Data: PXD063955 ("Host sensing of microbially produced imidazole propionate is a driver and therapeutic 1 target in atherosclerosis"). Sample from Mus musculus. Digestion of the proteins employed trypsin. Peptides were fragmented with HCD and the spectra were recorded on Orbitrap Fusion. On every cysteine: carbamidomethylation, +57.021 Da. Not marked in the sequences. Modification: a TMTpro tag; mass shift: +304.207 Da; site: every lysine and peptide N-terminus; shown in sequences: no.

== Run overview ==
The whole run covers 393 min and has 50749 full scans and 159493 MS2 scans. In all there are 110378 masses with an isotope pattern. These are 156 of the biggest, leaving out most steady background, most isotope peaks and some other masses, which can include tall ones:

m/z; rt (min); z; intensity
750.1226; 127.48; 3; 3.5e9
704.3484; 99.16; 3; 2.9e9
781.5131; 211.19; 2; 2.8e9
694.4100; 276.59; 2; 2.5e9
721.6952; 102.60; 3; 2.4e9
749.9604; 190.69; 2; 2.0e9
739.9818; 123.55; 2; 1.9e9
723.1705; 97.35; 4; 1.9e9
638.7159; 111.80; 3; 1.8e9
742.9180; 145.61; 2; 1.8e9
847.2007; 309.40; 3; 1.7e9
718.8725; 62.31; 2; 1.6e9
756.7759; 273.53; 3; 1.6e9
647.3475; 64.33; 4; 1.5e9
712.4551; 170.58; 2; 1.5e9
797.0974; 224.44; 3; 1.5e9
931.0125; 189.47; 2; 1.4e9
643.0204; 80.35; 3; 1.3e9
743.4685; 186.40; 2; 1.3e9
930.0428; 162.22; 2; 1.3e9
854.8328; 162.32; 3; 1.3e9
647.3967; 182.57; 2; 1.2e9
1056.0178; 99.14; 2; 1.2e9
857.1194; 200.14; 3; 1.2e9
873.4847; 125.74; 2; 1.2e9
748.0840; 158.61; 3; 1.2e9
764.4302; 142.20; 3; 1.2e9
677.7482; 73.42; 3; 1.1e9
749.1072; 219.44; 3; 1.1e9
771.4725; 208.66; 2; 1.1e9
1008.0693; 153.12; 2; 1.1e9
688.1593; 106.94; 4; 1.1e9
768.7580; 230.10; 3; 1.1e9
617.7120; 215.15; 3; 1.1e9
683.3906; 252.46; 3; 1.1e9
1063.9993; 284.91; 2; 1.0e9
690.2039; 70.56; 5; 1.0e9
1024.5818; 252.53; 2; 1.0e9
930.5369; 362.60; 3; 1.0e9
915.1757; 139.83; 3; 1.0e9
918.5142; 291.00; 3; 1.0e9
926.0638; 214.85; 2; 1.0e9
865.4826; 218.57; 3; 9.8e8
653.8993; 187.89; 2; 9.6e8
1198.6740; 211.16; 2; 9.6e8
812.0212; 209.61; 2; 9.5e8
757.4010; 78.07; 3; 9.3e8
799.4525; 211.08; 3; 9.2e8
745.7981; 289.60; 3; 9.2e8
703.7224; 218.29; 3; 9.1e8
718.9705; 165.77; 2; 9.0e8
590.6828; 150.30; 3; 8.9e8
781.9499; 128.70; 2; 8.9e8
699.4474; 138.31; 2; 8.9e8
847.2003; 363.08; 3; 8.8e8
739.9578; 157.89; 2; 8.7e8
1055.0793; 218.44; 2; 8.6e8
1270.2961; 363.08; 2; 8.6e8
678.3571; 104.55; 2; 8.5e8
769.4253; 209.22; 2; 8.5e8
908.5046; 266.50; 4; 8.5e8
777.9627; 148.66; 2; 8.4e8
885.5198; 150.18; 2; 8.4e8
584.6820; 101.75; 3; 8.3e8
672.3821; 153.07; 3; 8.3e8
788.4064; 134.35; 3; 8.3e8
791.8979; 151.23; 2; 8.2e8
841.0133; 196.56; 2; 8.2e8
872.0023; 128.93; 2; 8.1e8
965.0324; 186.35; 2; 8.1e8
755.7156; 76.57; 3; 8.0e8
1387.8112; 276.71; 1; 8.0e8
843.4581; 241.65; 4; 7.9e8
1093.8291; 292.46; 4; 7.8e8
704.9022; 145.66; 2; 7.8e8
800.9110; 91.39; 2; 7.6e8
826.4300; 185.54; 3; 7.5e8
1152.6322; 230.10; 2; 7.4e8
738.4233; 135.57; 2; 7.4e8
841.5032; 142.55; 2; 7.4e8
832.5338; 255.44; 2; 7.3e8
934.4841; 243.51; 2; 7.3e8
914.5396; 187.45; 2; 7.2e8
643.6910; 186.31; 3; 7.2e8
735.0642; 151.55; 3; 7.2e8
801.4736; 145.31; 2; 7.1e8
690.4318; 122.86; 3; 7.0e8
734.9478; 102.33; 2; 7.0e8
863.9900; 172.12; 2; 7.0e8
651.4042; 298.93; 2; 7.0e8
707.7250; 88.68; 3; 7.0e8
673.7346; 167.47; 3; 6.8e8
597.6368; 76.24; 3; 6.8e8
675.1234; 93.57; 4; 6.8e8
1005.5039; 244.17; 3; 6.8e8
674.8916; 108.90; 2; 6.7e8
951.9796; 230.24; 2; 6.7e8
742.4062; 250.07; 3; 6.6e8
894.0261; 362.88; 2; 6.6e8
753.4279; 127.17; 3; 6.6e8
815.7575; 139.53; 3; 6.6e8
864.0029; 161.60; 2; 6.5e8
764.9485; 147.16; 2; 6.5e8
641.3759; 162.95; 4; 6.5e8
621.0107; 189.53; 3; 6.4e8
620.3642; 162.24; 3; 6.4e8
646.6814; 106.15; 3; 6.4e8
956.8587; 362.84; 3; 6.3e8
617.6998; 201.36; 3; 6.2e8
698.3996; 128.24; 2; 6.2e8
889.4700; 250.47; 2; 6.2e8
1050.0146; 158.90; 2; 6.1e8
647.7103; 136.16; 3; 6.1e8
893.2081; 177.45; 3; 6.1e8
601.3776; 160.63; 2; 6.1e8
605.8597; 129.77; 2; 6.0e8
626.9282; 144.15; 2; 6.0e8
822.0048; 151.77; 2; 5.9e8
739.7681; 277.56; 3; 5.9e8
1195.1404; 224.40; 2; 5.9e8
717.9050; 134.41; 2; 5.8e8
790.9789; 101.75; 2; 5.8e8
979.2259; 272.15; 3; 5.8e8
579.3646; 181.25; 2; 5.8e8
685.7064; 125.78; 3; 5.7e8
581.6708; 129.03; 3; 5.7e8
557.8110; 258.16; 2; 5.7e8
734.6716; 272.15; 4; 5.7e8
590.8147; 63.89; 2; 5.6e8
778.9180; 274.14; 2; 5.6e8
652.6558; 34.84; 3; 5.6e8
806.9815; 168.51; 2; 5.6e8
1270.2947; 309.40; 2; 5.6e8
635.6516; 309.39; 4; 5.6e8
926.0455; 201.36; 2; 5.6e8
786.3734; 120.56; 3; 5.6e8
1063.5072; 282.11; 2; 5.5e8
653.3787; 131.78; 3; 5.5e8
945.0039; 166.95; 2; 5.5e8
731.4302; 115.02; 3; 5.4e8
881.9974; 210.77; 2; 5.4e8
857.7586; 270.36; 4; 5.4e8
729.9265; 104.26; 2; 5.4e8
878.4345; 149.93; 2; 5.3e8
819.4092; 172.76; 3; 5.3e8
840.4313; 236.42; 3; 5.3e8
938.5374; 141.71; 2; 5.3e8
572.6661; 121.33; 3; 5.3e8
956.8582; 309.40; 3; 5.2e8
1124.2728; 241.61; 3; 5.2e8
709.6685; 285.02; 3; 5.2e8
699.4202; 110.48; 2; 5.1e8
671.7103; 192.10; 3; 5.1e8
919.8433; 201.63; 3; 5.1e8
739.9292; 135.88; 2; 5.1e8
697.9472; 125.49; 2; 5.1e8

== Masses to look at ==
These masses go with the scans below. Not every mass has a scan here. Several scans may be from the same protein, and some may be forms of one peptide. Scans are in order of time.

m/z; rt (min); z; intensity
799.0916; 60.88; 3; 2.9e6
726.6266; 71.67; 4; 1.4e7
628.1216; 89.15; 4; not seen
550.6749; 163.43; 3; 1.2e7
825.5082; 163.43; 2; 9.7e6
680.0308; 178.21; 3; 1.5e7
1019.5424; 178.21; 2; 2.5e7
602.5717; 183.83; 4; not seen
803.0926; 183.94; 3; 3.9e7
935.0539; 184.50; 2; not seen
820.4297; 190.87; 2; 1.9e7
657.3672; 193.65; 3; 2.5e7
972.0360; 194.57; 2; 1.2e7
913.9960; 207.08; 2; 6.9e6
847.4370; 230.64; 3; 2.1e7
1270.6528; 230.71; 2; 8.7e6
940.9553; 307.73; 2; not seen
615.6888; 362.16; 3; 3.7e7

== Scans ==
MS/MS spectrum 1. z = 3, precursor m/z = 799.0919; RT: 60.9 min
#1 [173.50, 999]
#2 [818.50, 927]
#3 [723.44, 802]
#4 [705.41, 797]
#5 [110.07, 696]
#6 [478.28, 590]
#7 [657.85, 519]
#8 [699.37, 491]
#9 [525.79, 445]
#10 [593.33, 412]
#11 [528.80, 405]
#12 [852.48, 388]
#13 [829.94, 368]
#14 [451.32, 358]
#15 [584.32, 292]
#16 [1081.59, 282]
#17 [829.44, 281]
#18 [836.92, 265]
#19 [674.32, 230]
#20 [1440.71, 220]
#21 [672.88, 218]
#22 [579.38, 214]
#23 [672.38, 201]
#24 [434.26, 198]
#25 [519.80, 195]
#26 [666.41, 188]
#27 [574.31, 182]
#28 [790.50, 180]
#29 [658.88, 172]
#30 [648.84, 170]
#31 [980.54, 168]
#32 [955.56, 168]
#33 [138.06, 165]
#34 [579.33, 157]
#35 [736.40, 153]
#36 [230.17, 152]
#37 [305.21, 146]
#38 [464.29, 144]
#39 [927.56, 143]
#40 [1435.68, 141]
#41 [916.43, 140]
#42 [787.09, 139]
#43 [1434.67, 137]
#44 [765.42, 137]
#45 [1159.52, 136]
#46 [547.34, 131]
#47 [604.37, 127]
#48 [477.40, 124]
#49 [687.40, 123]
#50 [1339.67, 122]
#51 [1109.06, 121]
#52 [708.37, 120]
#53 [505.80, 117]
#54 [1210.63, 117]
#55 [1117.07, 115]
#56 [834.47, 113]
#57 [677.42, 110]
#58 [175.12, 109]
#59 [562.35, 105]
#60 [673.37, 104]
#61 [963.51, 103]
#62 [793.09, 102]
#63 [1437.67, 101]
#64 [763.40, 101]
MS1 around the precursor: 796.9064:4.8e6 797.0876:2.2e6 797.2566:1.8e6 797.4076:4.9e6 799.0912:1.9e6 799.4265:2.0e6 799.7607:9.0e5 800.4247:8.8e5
Labelled peaks:
451.32 → y1 +K
579.38 → y2 +Q
666.41 → y3 +S
723.44 → y4 +G
852.48 → y5 +E
980.54 → y6 +Q
1081.59 → y7 +T
1210.63 → y8 +E
1339.67 → y9 +E
1440.71 → y10 +T
434.26 → b1 +E
547.34 → b2 +L
604.37 → b3 +G
705.41 → b4 +T
818.50 → b5 +L
955.56 → b6 +H
478.28 → b6++
528.80 → b7++ +T
593.33 → b8++ +E
657.85 → b9++ +E
708.37 → b10++ +T
836.92 → b12++ +QE
562.35 → y2-NH3
834.47 → y5-H2O
963.51 → y6-NH3
687.40 → b4-H2O
519.80 → b7-H2O++
584.32 → b8-H2O++
648.84 → b9-H2O++
699.37 → b10-H2O++
763.40 → b11-H2O++
677.42 → a4
790.50 → a5
927.56 → a6
793.09 → parent-H2O+++
110.07 → immonium H
305.21 → whole tag
Call: ELGTLHTEETQEGSQK - very strong, 99%
From: UDP-glucose:glycoprotein glucosyltransferase 1 (Uggt1, Q6P5E4)

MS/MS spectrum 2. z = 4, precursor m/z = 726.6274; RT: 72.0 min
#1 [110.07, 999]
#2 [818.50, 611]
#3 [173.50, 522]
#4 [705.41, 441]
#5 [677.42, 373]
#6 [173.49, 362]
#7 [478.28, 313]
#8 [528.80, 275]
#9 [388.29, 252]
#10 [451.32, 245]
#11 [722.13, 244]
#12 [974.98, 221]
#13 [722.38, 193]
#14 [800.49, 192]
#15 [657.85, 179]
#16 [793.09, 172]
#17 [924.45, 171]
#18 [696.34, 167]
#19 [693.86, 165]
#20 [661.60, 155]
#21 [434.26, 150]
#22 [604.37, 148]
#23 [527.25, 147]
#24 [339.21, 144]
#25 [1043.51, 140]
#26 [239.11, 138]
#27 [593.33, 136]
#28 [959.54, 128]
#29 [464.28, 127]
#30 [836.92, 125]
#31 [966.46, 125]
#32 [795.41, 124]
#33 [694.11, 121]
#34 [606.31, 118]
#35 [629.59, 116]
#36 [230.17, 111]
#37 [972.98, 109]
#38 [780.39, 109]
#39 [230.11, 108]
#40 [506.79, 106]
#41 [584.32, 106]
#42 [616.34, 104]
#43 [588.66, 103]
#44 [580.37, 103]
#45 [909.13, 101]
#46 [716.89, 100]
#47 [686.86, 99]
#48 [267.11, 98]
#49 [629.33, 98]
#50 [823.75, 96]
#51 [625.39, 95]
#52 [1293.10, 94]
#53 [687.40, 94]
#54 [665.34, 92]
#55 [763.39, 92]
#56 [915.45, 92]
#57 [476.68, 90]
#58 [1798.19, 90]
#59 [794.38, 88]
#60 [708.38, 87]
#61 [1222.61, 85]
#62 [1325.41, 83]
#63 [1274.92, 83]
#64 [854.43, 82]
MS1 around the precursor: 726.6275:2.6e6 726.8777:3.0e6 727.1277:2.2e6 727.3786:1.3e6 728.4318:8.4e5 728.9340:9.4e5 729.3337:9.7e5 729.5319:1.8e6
Against scan 1, this peptide measures about 508.23 Da heavier. Recurring here: that scan's b4, b5, b6++, b7++, b8++, b9++, b10++ and b12++. Moved by the same mass: scan 1's y1 to 959.54 (y5 here).
Labelled peaks:
527.25 → y4
959.54 → y5 +K
616.34 → y8++ +GSQ
795.41 → y11++ +TQE
924.45 → y13++ +EE
974.98 → y14++ +T
1043.51 → y15++ +H
434.26 → b1 +E
604.37 → b3 +LG
705.41 → b4 +T
818.50 → b5 +L
478.28 → b6++ +H
528.80 → b7++ +T
593.33 → b8++ +E
657.85 → b9++ +E
708.38 → b10++ +T
836.92 → b12++ +QE
972.98 → b15++ +GSQ
793.09 → b16+++ +K
915.45 → y13-H2O++
966.46 → y14-NH3++
687.40 → b4-H2O
800.49 → b5-H2O
584.32 → b8-H2O++
763.39 → b11-H2O++
677.42 → a4
722.13 → parent-H2O++++
722.38 → parent-NH3++++
230.11 → int TQ
239.11 → int HT
267.11 → int HE
110.07 → immonium H
Call: ELGTLHTEETQEGSQKHEEL - very strong, 99%
From: UDP-glucose:glycoprotein glucosyltransferase 1 (Uggt1, Q6P5E4)

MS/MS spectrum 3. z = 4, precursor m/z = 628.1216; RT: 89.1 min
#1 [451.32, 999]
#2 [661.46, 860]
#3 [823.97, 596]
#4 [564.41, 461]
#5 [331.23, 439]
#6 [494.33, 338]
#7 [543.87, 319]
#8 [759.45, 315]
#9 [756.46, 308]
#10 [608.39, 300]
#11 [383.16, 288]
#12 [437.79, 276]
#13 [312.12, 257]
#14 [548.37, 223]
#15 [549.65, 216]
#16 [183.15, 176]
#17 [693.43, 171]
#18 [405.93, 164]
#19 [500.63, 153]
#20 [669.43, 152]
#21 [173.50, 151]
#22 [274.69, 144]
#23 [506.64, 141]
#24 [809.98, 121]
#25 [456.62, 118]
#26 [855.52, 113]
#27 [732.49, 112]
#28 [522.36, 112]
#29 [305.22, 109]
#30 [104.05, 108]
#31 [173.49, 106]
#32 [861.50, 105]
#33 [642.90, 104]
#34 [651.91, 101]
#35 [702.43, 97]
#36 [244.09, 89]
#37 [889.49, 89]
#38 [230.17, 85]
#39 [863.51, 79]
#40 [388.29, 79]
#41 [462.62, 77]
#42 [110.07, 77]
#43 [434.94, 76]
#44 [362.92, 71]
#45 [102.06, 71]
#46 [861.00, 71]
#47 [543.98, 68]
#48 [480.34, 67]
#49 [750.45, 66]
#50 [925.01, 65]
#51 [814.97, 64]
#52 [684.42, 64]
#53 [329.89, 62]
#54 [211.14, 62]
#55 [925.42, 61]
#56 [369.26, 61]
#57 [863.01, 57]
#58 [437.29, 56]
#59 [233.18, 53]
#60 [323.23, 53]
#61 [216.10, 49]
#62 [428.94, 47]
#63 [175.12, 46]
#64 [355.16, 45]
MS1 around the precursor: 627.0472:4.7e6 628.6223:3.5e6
Labelled peaks:
451.32 → y1 +K
564.41 → y2 +L
661.46 → y3 +P
331.23 → y3++
732.49 → y4 +A
369.26 → b1++ +K
437.79 → b2++ +H
494.33 → b3++ +L
329.89 → b3+++
543.87 → b4++ +V
362.92 → b4+++
608.39 → b5++ +E
405.93 → b5+++
651.91 → b6++ +S
434.94 → b6+++
702.43 → b7++ +T
759.45 → b8++ +N
506.64 → b8+++
823.97 → b9++ +E
549.65 → b9+++
889.49 → b10++ +M
925.01 → b11++ +A
642.90 → b6-H2O++
693.43 → b7-H2O++
750.45 → b8-H2O++
814.97 → b9-H2O++
183.15 → int PL-CO
211.14 → int PL
216.10 → int TN
244.09 → int NE
102.06 → immonium E
104.05 → immonium M
110.07 → immonium H
305.22 → whole tag
Call: KHLVESTNEMAPLK - very strong, 99%
From: UDP-glucose:glycoprotein glucosyltransferase 1 (Uggt1, Q6P5E4)

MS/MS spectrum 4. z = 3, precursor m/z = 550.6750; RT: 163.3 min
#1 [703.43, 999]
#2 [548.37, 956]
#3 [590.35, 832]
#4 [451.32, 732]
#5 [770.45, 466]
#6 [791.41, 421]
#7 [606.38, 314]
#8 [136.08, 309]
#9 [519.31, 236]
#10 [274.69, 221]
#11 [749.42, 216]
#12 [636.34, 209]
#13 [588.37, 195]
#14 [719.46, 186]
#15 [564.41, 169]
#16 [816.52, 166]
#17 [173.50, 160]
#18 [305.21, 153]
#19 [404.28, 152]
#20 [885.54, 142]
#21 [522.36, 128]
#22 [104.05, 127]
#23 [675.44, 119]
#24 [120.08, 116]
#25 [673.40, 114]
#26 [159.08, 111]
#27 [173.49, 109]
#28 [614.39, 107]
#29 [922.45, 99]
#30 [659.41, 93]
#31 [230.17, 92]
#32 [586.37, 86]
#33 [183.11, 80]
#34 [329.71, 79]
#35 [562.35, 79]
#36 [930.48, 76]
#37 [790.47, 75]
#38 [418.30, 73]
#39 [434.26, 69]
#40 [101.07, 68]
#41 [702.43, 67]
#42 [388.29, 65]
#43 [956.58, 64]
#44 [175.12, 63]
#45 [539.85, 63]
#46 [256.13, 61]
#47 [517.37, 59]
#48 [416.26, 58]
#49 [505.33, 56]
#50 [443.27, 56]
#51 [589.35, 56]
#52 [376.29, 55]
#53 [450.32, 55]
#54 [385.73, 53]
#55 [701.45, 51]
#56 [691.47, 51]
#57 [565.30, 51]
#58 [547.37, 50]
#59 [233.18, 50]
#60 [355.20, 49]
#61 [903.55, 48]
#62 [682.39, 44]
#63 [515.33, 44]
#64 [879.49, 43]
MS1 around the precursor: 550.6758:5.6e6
Labelled peaks:
451.32 → y1 +K
548.37 → y2 +P
274.69 → y2++
404.28 → b1 +V
519.31 → b2 +D
590.35 → b3 +A
703.43 → b4 +L
816.52 → b5 +L
903.55 → b6 +S
659.41 → y3-NH3
885.54 → b6-H2O
956.58 → b7-H2O
376.29 → a1
562.35 → a3
675.44 → a4
159.08 → int SA
101.07 → immonium Q
305.21 → whole tag
Call: VDALLSAQPK - very strong, 99%
From: UDP-glucose:glycoprotein glucosyltransferase 1 (Uggt1, Q6P5E4)
Probable second peptide in the scan: LSTLCPSAVLQR, 3+, precursor 550.32. Ions: y1 175.12, y3 416.26, b2 505.33, y4 515.33, y5 586.37, b3 606.38, y6 673.40, b4 719.46, y7 770.45, b5 879.49, y8 930.48

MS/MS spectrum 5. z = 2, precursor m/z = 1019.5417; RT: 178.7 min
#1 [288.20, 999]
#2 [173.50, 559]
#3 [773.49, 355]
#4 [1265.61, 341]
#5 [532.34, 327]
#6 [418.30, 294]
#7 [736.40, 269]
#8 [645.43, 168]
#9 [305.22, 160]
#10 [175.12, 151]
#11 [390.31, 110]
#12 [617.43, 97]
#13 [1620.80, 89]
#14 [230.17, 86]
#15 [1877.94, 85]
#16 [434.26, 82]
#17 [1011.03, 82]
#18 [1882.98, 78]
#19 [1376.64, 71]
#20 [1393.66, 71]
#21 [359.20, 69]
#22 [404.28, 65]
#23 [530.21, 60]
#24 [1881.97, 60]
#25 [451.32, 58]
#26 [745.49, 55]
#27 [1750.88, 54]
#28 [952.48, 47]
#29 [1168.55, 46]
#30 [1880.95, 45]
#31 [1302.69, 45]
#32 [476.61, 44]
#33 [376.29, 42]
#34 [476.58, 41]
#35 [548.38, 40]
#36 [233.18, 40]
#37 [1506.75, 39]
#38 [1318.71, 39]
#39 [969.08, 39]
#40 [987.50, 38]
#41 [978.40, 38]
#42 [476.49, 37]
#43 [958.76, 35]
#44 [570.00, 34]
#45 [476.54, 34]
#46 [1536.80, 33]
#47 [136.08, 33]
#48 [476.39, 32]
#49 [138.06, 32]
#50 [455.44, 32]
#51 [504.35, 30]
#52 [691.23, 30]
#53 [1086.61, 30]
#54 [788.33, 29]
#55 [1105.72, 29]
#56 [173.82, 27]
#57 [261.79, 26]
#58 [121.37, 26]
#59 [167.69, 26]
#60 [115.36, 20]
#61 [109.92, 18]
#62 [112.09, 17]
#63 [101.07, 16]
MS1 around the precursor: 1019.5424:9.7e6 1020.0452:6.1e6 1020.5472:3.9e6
Labelled peaks:
175.12 → y1 +R
288.20 → y2 +I
736.40 → y6
952.48 → y8 +TD
1168.55 → y10 +SE
1265.61 → y11 +P
1393.66 → y12 +Q
1506.75 → y13 +I
1620.80 → y14 +N
418.30 → b1 +L
532.34 → b2 +N
645.43 → b3 +I
773.49 → b4 +Q
1086.61 → b7 +PSE
1302.69 → b9 +TD
1536.80 → b11 +YA
1750.88 → b13 +VD
1376.64 → y12-NH3
390.31 → a1
504.35 → a2
617.43 → a3
745.49 → a4
1011.03 → parent-NH3++
530.21 → int PSETD
101.07 → immonium Q
112.09 → immonium R-NH3
136.08 → immonium Y
305.22 → whole tag
Call: LNIQPSETDYAVDIR - very strong, 99%
From: UDP-glucose:glycoprotein glucosyltransferase 1 (Uggt1, Q6P5E4)

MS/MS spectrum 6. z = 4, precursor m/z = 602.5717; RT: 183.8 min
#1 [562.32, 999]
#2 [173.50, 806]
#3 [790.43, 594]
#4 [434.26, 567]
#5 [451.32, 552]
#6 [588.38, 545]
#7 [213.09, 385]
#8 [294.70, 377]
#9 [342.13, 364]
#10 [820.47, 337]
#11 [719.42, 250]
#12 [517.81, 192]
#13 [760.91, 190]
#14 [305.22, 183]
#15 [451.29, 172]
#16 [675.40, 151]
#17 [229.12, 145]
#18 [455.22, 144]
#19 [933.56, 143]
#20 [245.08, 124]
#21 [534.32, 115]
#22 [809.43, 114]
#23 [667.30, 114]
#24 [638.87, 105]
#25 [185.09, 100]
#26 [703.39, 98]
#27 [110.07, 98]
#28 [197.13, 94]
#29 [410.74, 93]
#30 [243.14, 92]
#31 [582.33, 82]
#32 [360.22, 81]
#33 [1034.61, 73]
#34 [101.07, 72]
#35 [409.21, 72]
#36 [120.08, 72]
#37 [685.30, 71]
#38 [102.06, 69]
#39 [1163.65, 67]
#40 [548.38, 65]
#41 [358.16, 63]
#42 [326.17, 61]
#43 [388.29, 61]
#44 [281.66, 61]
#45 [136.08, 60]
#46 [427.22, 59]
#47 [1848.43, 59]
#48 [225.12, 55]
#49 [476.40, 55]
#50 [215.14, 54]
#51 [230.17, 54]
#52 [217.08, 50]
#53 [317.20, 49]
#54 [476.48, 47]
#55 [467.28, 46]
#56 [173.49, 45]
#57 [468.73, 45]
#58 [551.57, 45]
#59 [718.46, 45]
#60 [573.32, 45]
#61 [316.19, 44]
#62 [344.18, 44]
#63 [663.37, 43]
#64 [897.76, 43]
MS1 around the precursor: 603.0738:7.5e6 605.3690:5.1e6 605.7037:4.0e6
Labelled peaks:
451.32 → y1 +K
588.38 → y2 +H
294.70 → y2++
719.42 → y3 +M
360.22 → y3++
820.47 → y4 +T
410.74 → y4++
933.56 → y5 +I
467.28 → y5++
1034.61 → y6 +T
517.81 → y6++
1163.65 → y7 +E
582.33 → y7++
638.87 → y8++ +L
703.39 → y9++ +E
760.91 → y10++ +D
809.43 → y11++ +P
434.26 → b1 +E
562.32 → b2 +Q
675.40 → b3 +L
790.43 → b4 +D
573.32 → y7-H2O++
534.32 → a2
185.09 → int DP-CO
197.13 → int TI-H2O
213.09 → int DP
215.14 → int TI
217.08 → int DE-CO
225.12 → int EL-H2O
229.12 → int LD
243.14 → int EL
245.08 → int DE
316.19 → int TIT
326.17 → int LDP
342.13 → int PDE
344.18 → int LET
358.16 → int DEL
455.22 → int PDEL
101.07 → immonium Q
102.06 → immonium E
110.07 → immonium H
305.22 → whole tag
Call: EQLDPDELETITMHK - very strong, 99%
From: UDP-glucose:glycoprotein glucosyltransferase 1 (Uggt1, Q6P5E4)

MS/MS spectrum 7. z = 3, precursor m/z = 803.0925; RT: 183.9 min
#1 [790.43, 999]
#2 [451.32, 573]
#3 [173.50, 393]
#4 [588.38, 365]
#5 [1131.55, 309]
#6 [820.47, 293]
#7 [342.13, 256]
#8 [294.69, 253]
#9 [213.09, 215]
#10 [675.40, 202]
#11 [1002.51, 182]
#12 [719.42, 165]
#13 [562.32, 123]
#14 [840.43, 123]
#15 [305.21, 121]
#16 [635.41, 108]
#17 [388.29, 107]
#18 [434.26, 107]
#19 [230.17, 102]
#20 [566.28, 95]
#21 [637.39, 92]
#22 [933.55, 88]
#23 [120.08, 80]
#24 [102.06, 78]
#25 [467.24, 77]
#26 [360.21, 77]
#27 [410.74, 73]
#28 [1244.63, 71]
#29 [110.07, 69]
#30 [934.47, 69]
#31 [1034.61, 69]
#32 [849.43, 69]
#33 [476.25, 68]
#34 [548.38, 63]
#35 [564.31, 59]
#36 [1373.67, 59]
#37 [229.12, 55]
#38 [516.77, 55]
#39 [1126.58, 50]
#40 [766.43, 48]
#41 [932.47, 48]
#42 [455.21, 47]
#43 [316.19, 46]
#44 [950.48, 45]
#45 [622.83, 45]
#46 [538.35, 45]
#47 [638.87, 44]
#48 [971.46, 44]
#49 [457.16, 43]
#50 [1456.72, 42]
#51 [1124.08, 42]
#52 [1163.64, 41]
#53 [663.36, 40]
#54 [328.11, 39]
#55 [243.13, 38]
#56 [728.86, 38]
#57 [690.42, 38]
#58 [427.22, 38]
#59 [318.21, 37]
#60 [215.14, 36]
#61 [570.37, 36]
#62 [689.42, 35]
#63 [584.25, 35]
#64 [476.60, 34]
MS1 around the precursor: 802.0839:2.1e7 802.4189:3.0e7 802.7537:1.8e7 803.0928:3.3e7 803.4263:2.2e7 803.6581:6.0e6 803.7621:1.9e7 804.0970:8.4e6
Same neutral mass as scan 6, in a different charge state and at about the same time. The peaks in common include that scan's y3, y3++, y4, y4++, y5, y6, y7 and y8++.
Labelled peaks:
451.32 → y1 +K
588.38 → y2 +H
294.69 → y2++
719.42 → y3 +M
360.21 → y3++
820.47 → y4 +T
410.74 → y4++
933.55 → y5 +I
1034.61 → y6 +T
1163.64 → y7 +E
638.87 → y8++ +L
434.26 → b1 +E
562.32 → b2 +Q
675.40 → b3 +L
790.43 → b4 +D
1002.51 → b6 +PD
1131.55 → b7 +E
1244.63 → b8 +L
1373.67 → b9 +E
570.37 → y2-H2O
1456.72 → b10-H2O
213.09 → int DP
215.14 → int TI
229.12 → int LD
243.13 → int EL
316.19 → int TIT
328.11 → int DPD
342.13 → int PDE
455.21 → int PDEL
457.16 → int DPDE
584.25 → int PDELE
102.06 → immonium E
110.07 → immonium H
305.21 → whole tag
Call: EQLDPDELETITMHK - very strong, 99%
From: UDP-glucose:glycoprotein glucosyltransferase 1 (Uggt1, Q6P5E4)
Probable second peptide in the scan: SVGDGETVEFDVVEGEK, 3+, precursor 802.08. Ions: y3 637.39, b4 663.36, y4 766.43, b6 849.43, b7 950.48

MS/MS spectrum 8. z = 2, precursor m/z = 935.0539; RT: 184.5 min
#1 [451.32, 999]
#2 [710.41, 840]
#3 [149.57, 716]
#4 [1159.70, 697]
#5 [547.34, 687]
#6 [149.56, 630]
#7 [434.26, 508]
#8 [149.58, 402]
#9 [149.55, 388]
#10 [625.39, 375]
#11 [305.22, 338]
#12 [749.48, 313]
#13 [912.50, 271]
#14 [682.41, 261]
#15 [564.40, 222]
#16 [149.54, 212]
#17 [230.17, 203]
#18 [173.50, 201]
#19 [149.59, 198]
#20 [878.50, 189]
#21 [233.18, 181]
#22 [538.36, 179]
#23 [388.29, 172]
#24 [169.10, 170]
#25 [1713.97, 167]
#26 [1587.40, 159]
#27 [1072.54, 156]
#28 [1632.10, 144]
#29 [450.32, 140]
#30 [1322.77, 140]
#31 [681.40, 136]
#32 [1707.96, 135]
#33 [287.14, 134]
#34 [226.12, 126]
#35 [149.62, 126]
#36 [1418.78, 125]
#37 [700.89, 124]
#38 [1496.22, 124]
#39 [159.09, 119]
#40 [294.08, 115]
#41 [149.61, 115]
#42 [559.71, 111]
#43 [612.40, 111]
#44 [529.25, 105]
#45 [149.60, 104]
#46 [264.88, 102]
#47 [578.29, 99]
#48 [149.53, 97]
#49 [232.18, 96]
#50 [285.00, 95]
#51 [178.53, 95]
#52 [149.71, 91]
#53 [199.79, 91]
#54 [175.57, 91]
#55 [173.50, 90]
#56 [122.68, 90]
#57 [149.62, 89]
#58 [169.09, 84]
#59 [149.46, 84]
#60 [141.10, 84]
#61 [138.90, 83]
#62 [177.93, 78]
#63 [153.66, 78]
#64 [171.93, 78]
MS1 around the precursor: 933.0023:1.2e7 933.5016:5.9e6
Labelled peaks:
451.32 → y1 +K
564.40 → y2 +L
749.48 → y4 +GQ
1159.70 → y8
1322.77 → y9 +Y
434.26 → b1 +E
547.34 → b2 +L
710.41 → b3 +Y
878.50 → b5 +PA
1418.78 → b10
682.41 → a3
305.22 → whole tag
Call: ELYPALEGQLK - very strong, 99%
From: UDP-glucose:glycoprotein glucosyltransferase 1 (Uggt1, Q6P5E4)

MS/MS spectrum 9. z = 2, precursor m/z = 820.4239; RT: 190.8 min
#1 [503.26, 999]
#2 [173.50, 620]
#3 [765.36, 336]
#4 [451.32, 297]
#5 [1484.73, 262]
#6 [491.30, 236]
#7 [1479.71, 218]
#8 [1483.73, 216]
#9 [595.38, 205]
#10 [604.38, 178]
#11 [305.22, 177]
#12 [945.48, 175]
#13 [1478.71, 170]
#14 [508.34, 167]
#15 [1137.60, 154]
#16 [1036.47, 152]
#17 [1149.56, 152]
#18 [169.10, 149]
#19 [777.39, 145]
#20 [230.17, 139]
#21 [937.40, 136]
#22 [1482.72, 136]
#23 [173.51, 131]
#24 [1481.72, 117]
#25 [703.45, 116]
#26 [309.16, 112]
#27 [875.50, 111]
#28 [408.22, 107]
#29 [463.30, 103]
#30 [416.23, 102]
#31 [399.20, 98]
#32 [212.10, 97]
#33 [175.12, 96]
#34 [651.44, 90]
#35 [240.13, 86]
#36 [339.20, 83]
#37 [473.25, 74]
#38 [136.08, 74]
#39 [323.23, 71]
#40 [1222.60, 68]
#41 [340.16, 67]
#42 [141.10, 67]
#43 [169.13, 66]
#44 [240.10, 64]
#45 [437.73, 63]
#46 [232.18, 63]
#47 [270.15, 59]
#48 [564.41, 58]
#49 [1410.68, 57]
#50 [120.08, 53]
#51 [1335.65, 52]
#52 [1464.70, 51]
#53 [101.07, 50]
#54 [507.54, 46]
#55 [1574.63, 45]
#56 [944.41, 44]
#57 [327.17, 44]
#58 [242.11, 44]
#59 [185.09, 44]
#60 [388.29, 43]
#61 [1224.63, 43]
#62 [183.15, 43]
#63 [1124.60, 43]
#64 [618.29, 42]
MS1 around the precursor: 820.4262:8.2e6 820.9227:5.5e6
Labelled peaks:
175.12 → y1 +R
416.23 → y4 +PSG
503.26 → y5 +S
618.29 → y6 +D
765.36 → y7 +F
937.40 → y9 +GD
1036.47 → y10 +V
1149.56 → y11 +I
491.30 → b1 +W
604.38 → b2 +I
703.45 → b3 +V
875.50 → b5 +GD
1137.60 → b7 +FD
1224.63 → b8 +S
399.20 → y4-NH3
463.30 → a1
242.11 → int PSG
120.08 → immonium F
305.22 → whole tag
Call: WIVGDFDSPSGR - very strong, 99%
From: UDP-glucose:glycoprotein glucosyltransferase 1 (Uggt1, Q6P5E4)

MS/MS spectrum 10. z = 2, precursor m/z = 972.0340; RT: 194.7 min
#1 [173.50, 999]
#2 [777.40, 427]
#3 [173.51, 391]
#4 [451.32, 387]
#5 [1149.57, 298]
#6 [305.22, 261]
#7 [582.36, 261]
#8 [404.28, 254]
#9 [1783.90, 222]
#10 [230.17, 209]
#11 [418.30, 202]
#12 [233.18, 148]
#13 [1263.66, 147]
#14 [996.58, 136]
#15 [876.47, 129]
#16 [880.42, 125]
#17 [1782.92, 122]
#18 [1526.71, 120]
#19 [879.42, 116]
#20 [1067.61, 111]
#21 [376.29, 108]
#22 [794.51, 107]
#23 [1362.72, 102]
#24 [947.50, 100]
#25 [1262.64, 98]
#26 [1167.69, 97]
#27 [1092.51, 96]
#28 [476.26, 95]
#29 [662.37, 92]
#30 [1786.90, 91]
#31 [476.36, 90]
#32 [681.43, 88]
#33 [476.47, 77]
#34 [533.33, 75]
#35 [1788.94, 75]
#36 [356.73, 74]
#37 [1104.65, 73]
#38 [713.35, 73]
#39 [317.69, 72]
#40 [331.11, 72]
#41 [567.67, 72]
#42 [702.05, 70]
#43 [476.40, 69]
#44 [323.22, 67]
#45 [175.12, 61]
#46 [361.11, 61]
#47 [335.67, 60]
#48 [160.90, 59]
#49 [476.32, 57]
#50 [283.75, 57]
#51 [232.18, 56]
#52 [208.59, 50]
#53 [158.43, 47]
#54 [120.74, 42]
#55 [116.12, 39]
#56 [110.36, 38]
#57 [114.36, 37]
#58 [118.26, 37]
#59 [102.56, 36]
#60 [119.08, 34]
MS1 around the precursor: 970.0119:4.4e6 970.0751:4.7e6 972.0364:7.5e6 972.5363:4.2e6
Labelled peaks:
451.32 → y1 +K
582.36 → y2 +M
681.43 → y3 +V
794.51 → y4 +L
996.58 → y6 +SD
1067.61 → y7 +A
404.28 → b1 +V
533.33 → b2 +E
662.37 → b3 +E
777.40 → b4 +D
876.47 → b5 +V
947.50 → b6 +A
1149.57 → b8 +SD
1262.64 → b9 +L
376.29 → a1
305.22 → whole tag
Call: VEEDVASDLVMK - very strong, 99%
From: UDP-glucose:glycoprotein glucosyltransferase 1 (Uggt1, Q6P5E4)

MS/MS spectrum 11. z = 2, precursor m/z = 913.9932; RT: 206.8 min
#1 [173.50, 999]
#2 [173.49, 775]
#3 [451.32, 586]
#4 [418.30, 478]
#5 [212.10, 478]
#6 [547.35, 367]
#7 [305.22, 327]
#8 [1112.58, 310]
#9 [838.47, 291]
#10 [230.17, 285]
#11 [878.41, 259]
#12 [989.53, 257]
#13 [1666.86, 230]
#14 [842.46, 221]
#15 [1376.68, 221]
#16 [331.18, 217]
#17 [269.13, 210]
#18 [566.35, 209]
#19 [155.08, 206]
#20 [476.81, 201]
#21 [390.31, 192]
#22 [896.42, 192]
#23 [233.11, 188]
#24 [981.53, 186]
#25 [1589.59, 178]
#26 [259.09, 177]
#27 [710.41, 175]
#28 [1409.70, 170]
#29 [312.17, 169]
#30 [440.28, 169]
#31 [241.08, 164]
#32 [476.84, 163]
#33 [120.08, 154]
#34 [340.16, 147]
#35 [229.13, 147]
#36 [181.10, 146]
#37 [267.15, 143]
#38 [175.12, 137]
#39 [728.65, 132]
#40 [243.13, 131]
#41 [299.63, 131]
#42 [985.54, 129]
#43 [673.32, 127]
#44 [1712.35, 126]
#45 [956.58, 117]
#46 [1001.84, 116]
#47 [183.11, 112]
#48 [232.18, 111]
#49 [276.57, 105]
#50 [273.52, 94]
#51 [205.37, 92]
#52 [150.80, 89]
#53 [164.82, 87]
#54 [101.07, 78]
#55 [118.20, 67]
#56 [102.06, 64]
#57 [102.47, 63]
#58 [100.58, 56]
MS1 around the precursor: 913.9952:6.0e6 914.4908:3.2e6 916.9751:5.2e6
Labelled peaks:
451.32 → y1 +K
566.35 → y2 +D
842.46 → y4 +FE
989.53 → y5 +F
1409.70 → y8 +EYQ
418.30 → b1 +I
547.35 → b2 +E
710.41 → b3 +Y
838.47 → b4 +Q
985.54 → b5 +F
1376.68 → b8 +FED
390.31 → a1
101.07 → immonium Q
102.06 → immonium E
120.08 → immonium F
305.22 → whole tag
Call: IEYQFFEDK - very strong, 99%
From: UDP-glucose:glycoprotein glucosyltransferase 1 (Uggt1, Q6P5E4)

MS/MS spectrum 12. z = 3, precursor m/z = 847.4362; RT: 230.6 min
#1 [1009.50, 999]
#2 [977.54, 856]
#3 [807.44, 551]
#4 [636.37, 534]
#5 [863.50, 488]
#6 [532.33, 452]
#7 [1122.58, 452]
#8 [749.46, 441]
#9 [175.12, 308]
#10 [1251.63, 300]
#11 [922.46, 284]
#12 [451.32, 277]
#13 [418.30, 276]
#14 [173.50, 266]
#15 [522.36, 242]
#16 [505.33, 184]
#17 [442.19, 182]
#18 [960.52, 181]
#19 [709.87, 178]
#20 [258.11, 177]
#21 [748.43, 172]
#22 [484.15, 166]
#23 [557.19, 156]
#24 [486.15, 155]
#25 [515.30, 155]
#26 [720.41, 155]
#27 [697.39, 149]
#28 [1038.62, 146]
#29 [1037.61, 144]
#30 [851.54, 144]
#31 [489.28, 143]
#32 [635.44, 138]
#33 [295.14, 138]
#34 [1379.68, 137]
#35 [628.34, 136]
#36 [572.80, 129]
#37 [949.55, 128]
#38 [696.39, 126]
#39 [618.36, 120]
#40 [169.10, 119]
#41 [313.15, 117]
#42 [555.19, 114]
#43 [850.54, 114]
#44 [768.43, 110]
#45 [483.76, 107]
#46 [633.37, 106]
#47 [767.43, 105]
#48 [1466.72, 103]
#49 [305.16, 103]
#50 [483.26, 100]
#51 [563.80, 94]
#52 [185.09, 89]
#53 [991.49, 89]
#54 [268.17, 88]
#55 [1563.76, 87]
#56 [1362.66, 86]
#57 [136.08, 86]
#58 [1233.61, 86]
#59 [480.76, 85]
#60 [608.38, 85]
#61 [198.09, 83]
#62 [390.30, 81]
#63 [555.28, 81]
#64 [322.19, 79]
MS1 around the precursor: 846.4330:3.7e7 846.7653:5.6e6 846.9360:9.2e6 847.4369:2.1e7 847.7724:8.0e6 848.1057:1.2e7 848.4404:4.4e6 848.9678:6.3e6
Labelled peaks:
175.12 → y1 +R
322.19 → y2 +F
532.33 → y4 +PI
633.37 → y5 +T
720.41 → y6 +S
807.44 → y7 +S
922.46 → y8 +D
1009.50 → y9 +S
1122.58 → y10 +I
1251.63 → y11 +E
1379.68 → y12 +Q
1466.72 → y13 +S
1563.76 → y14 +P
418.30 → b1 +I
505.33 → b2 +S
636.37 → b3 +M
749.46 → b4 +I
863.50 → b5 +N
977.54 → b6 +N
305.16 → y2-NH3
515.30 → y4-NH3
991.49 → y9-H2O
1233.61 → y11-H2O
1362.66 → y12-NH3
618.36 → b3-H2O
960.52 → b6-NH3
390.30 → a1
608.38 → a3
949.55 → a6
185.09 → int PS
258.11 → int QE
295.14 → int PSQ-H2O
313.15 → int PSQ
442.19 → int PSQE
Call: ISMINNPSQEISDSSTPIFR - very strong, 99%
From: UDP-glucose:glycoprotein glucosyltransferase 1 (Uggt1, Q6P5E4)

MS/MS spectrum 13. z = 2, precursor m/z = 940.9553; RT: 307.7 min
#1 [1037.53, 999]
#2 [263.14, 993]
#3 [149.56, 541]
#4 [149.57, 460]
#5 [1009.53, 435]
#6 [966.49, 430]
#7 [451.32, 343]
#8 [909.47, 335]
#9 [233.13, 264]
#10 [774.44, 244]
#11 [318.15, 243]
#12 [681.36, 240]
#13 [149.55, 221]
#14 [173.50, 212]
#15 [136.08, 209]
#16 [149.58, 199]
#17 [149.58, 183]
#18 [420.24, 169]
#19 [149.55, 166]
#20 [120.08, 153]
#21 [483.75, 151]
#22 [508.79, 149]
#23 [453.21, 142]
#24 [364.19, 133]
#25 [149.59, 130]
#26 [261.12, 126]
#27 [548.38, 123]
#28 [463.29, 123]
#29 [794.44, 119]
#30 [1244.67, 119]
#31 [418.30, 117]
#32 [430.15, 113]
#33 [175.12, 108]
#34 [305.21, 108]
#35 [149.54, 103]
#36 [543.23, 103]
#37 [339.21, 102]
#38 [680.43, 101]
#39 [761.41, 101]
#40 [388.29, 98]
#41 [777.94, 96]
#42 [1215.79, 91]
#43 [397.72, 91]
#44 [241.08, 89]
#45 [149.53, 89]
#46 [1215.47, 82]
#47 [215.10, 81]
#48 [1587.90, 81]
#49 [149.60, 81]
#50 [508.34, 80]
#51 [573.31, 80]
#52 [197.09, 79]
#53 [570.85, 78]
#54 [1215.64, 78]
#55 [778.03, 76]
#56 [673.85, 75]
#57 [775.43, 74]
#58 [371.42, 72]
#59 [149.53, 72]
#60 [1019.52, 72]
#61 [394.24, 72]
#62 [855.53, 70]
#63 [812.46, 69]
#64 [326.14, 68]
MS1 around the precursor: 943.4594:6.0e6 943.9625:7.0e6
Labelled peaks:
263.14 → y2 +PF
364.19 → y3 +T
420.24 → b1 +D
681.36 → b3 +FN
794.44 → b4 +L
909.47 → b5 +D
966.49 → b6 +G
1037.53 → b7 +A
1019.52 → b7-H2O
1009.53 → a7
318.15 → int PYG
120.08 → immonium F
136.08 → immonium Y
305.21 → whole tag
Call: DFNLDGAPYGYTPF - very strong, 99%
From: UDP-glucose:glycoprotein glucosyltransferase 1 (Uggt1, Q6P5E4)

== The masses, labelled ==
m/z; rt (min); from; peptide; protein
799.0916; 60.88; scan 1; ELGTLHTEETQEGSQK; Uggt1
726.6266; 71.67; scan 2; ELGTLHTEETQEGSQKHEEL; Uggt1
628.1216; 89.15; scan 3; KHLVESTNEMAPLK; Uggt1
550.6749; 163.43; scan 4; VDALLSAQPK; Uggt1
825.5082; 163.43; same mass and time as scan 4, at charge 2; VDALLSAQPK; Uggt1
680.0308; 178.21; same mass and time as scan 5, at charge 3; LNIQPSETDYAVDIR; Uggt1
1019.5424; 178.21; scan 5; LNIQPSETDYAVDIR; Uggt1
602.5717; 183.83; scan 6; EQLDPDELETITMHK; Uggt1
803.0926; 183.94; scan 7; EQLDPDELETITMHK; Uggt1
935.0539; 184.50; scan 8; ELYPALEGQLK; Uggt1
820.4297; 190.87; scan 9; WIVGDFDSPSGR; Uggt1
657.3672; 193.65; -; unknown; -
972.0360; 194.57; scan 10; VEEDVASDLVMK; Uggt1
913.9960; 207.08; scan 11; IEYQFFEDK; Uggt1
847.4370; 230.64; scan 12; ISMINNPSQEISDSSTPIFR; Uggt1
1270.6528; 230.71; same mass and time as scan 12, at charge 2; ISMINNPSQEISDSSTPIFR; Uggt1
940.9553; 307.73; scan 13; DFNLDGAPYGYTPF; Uggt1
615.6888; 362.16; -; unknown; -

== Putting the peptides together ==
- Scans 1, 2, 3, 4, 5, 6, 7, 8, 9, 10, 11, 12 and 13: 12 peptides of UDP-glucose:glycoprotein glucosyltransferase 1 (Uggt1, Q6P5E4). These scans cover residues 292-302, 306-319, 440-454, 644-658, 764-775, 793-812, 938-959, 964-972, 1372-1385 and 1532-1551 of its 1551 residues.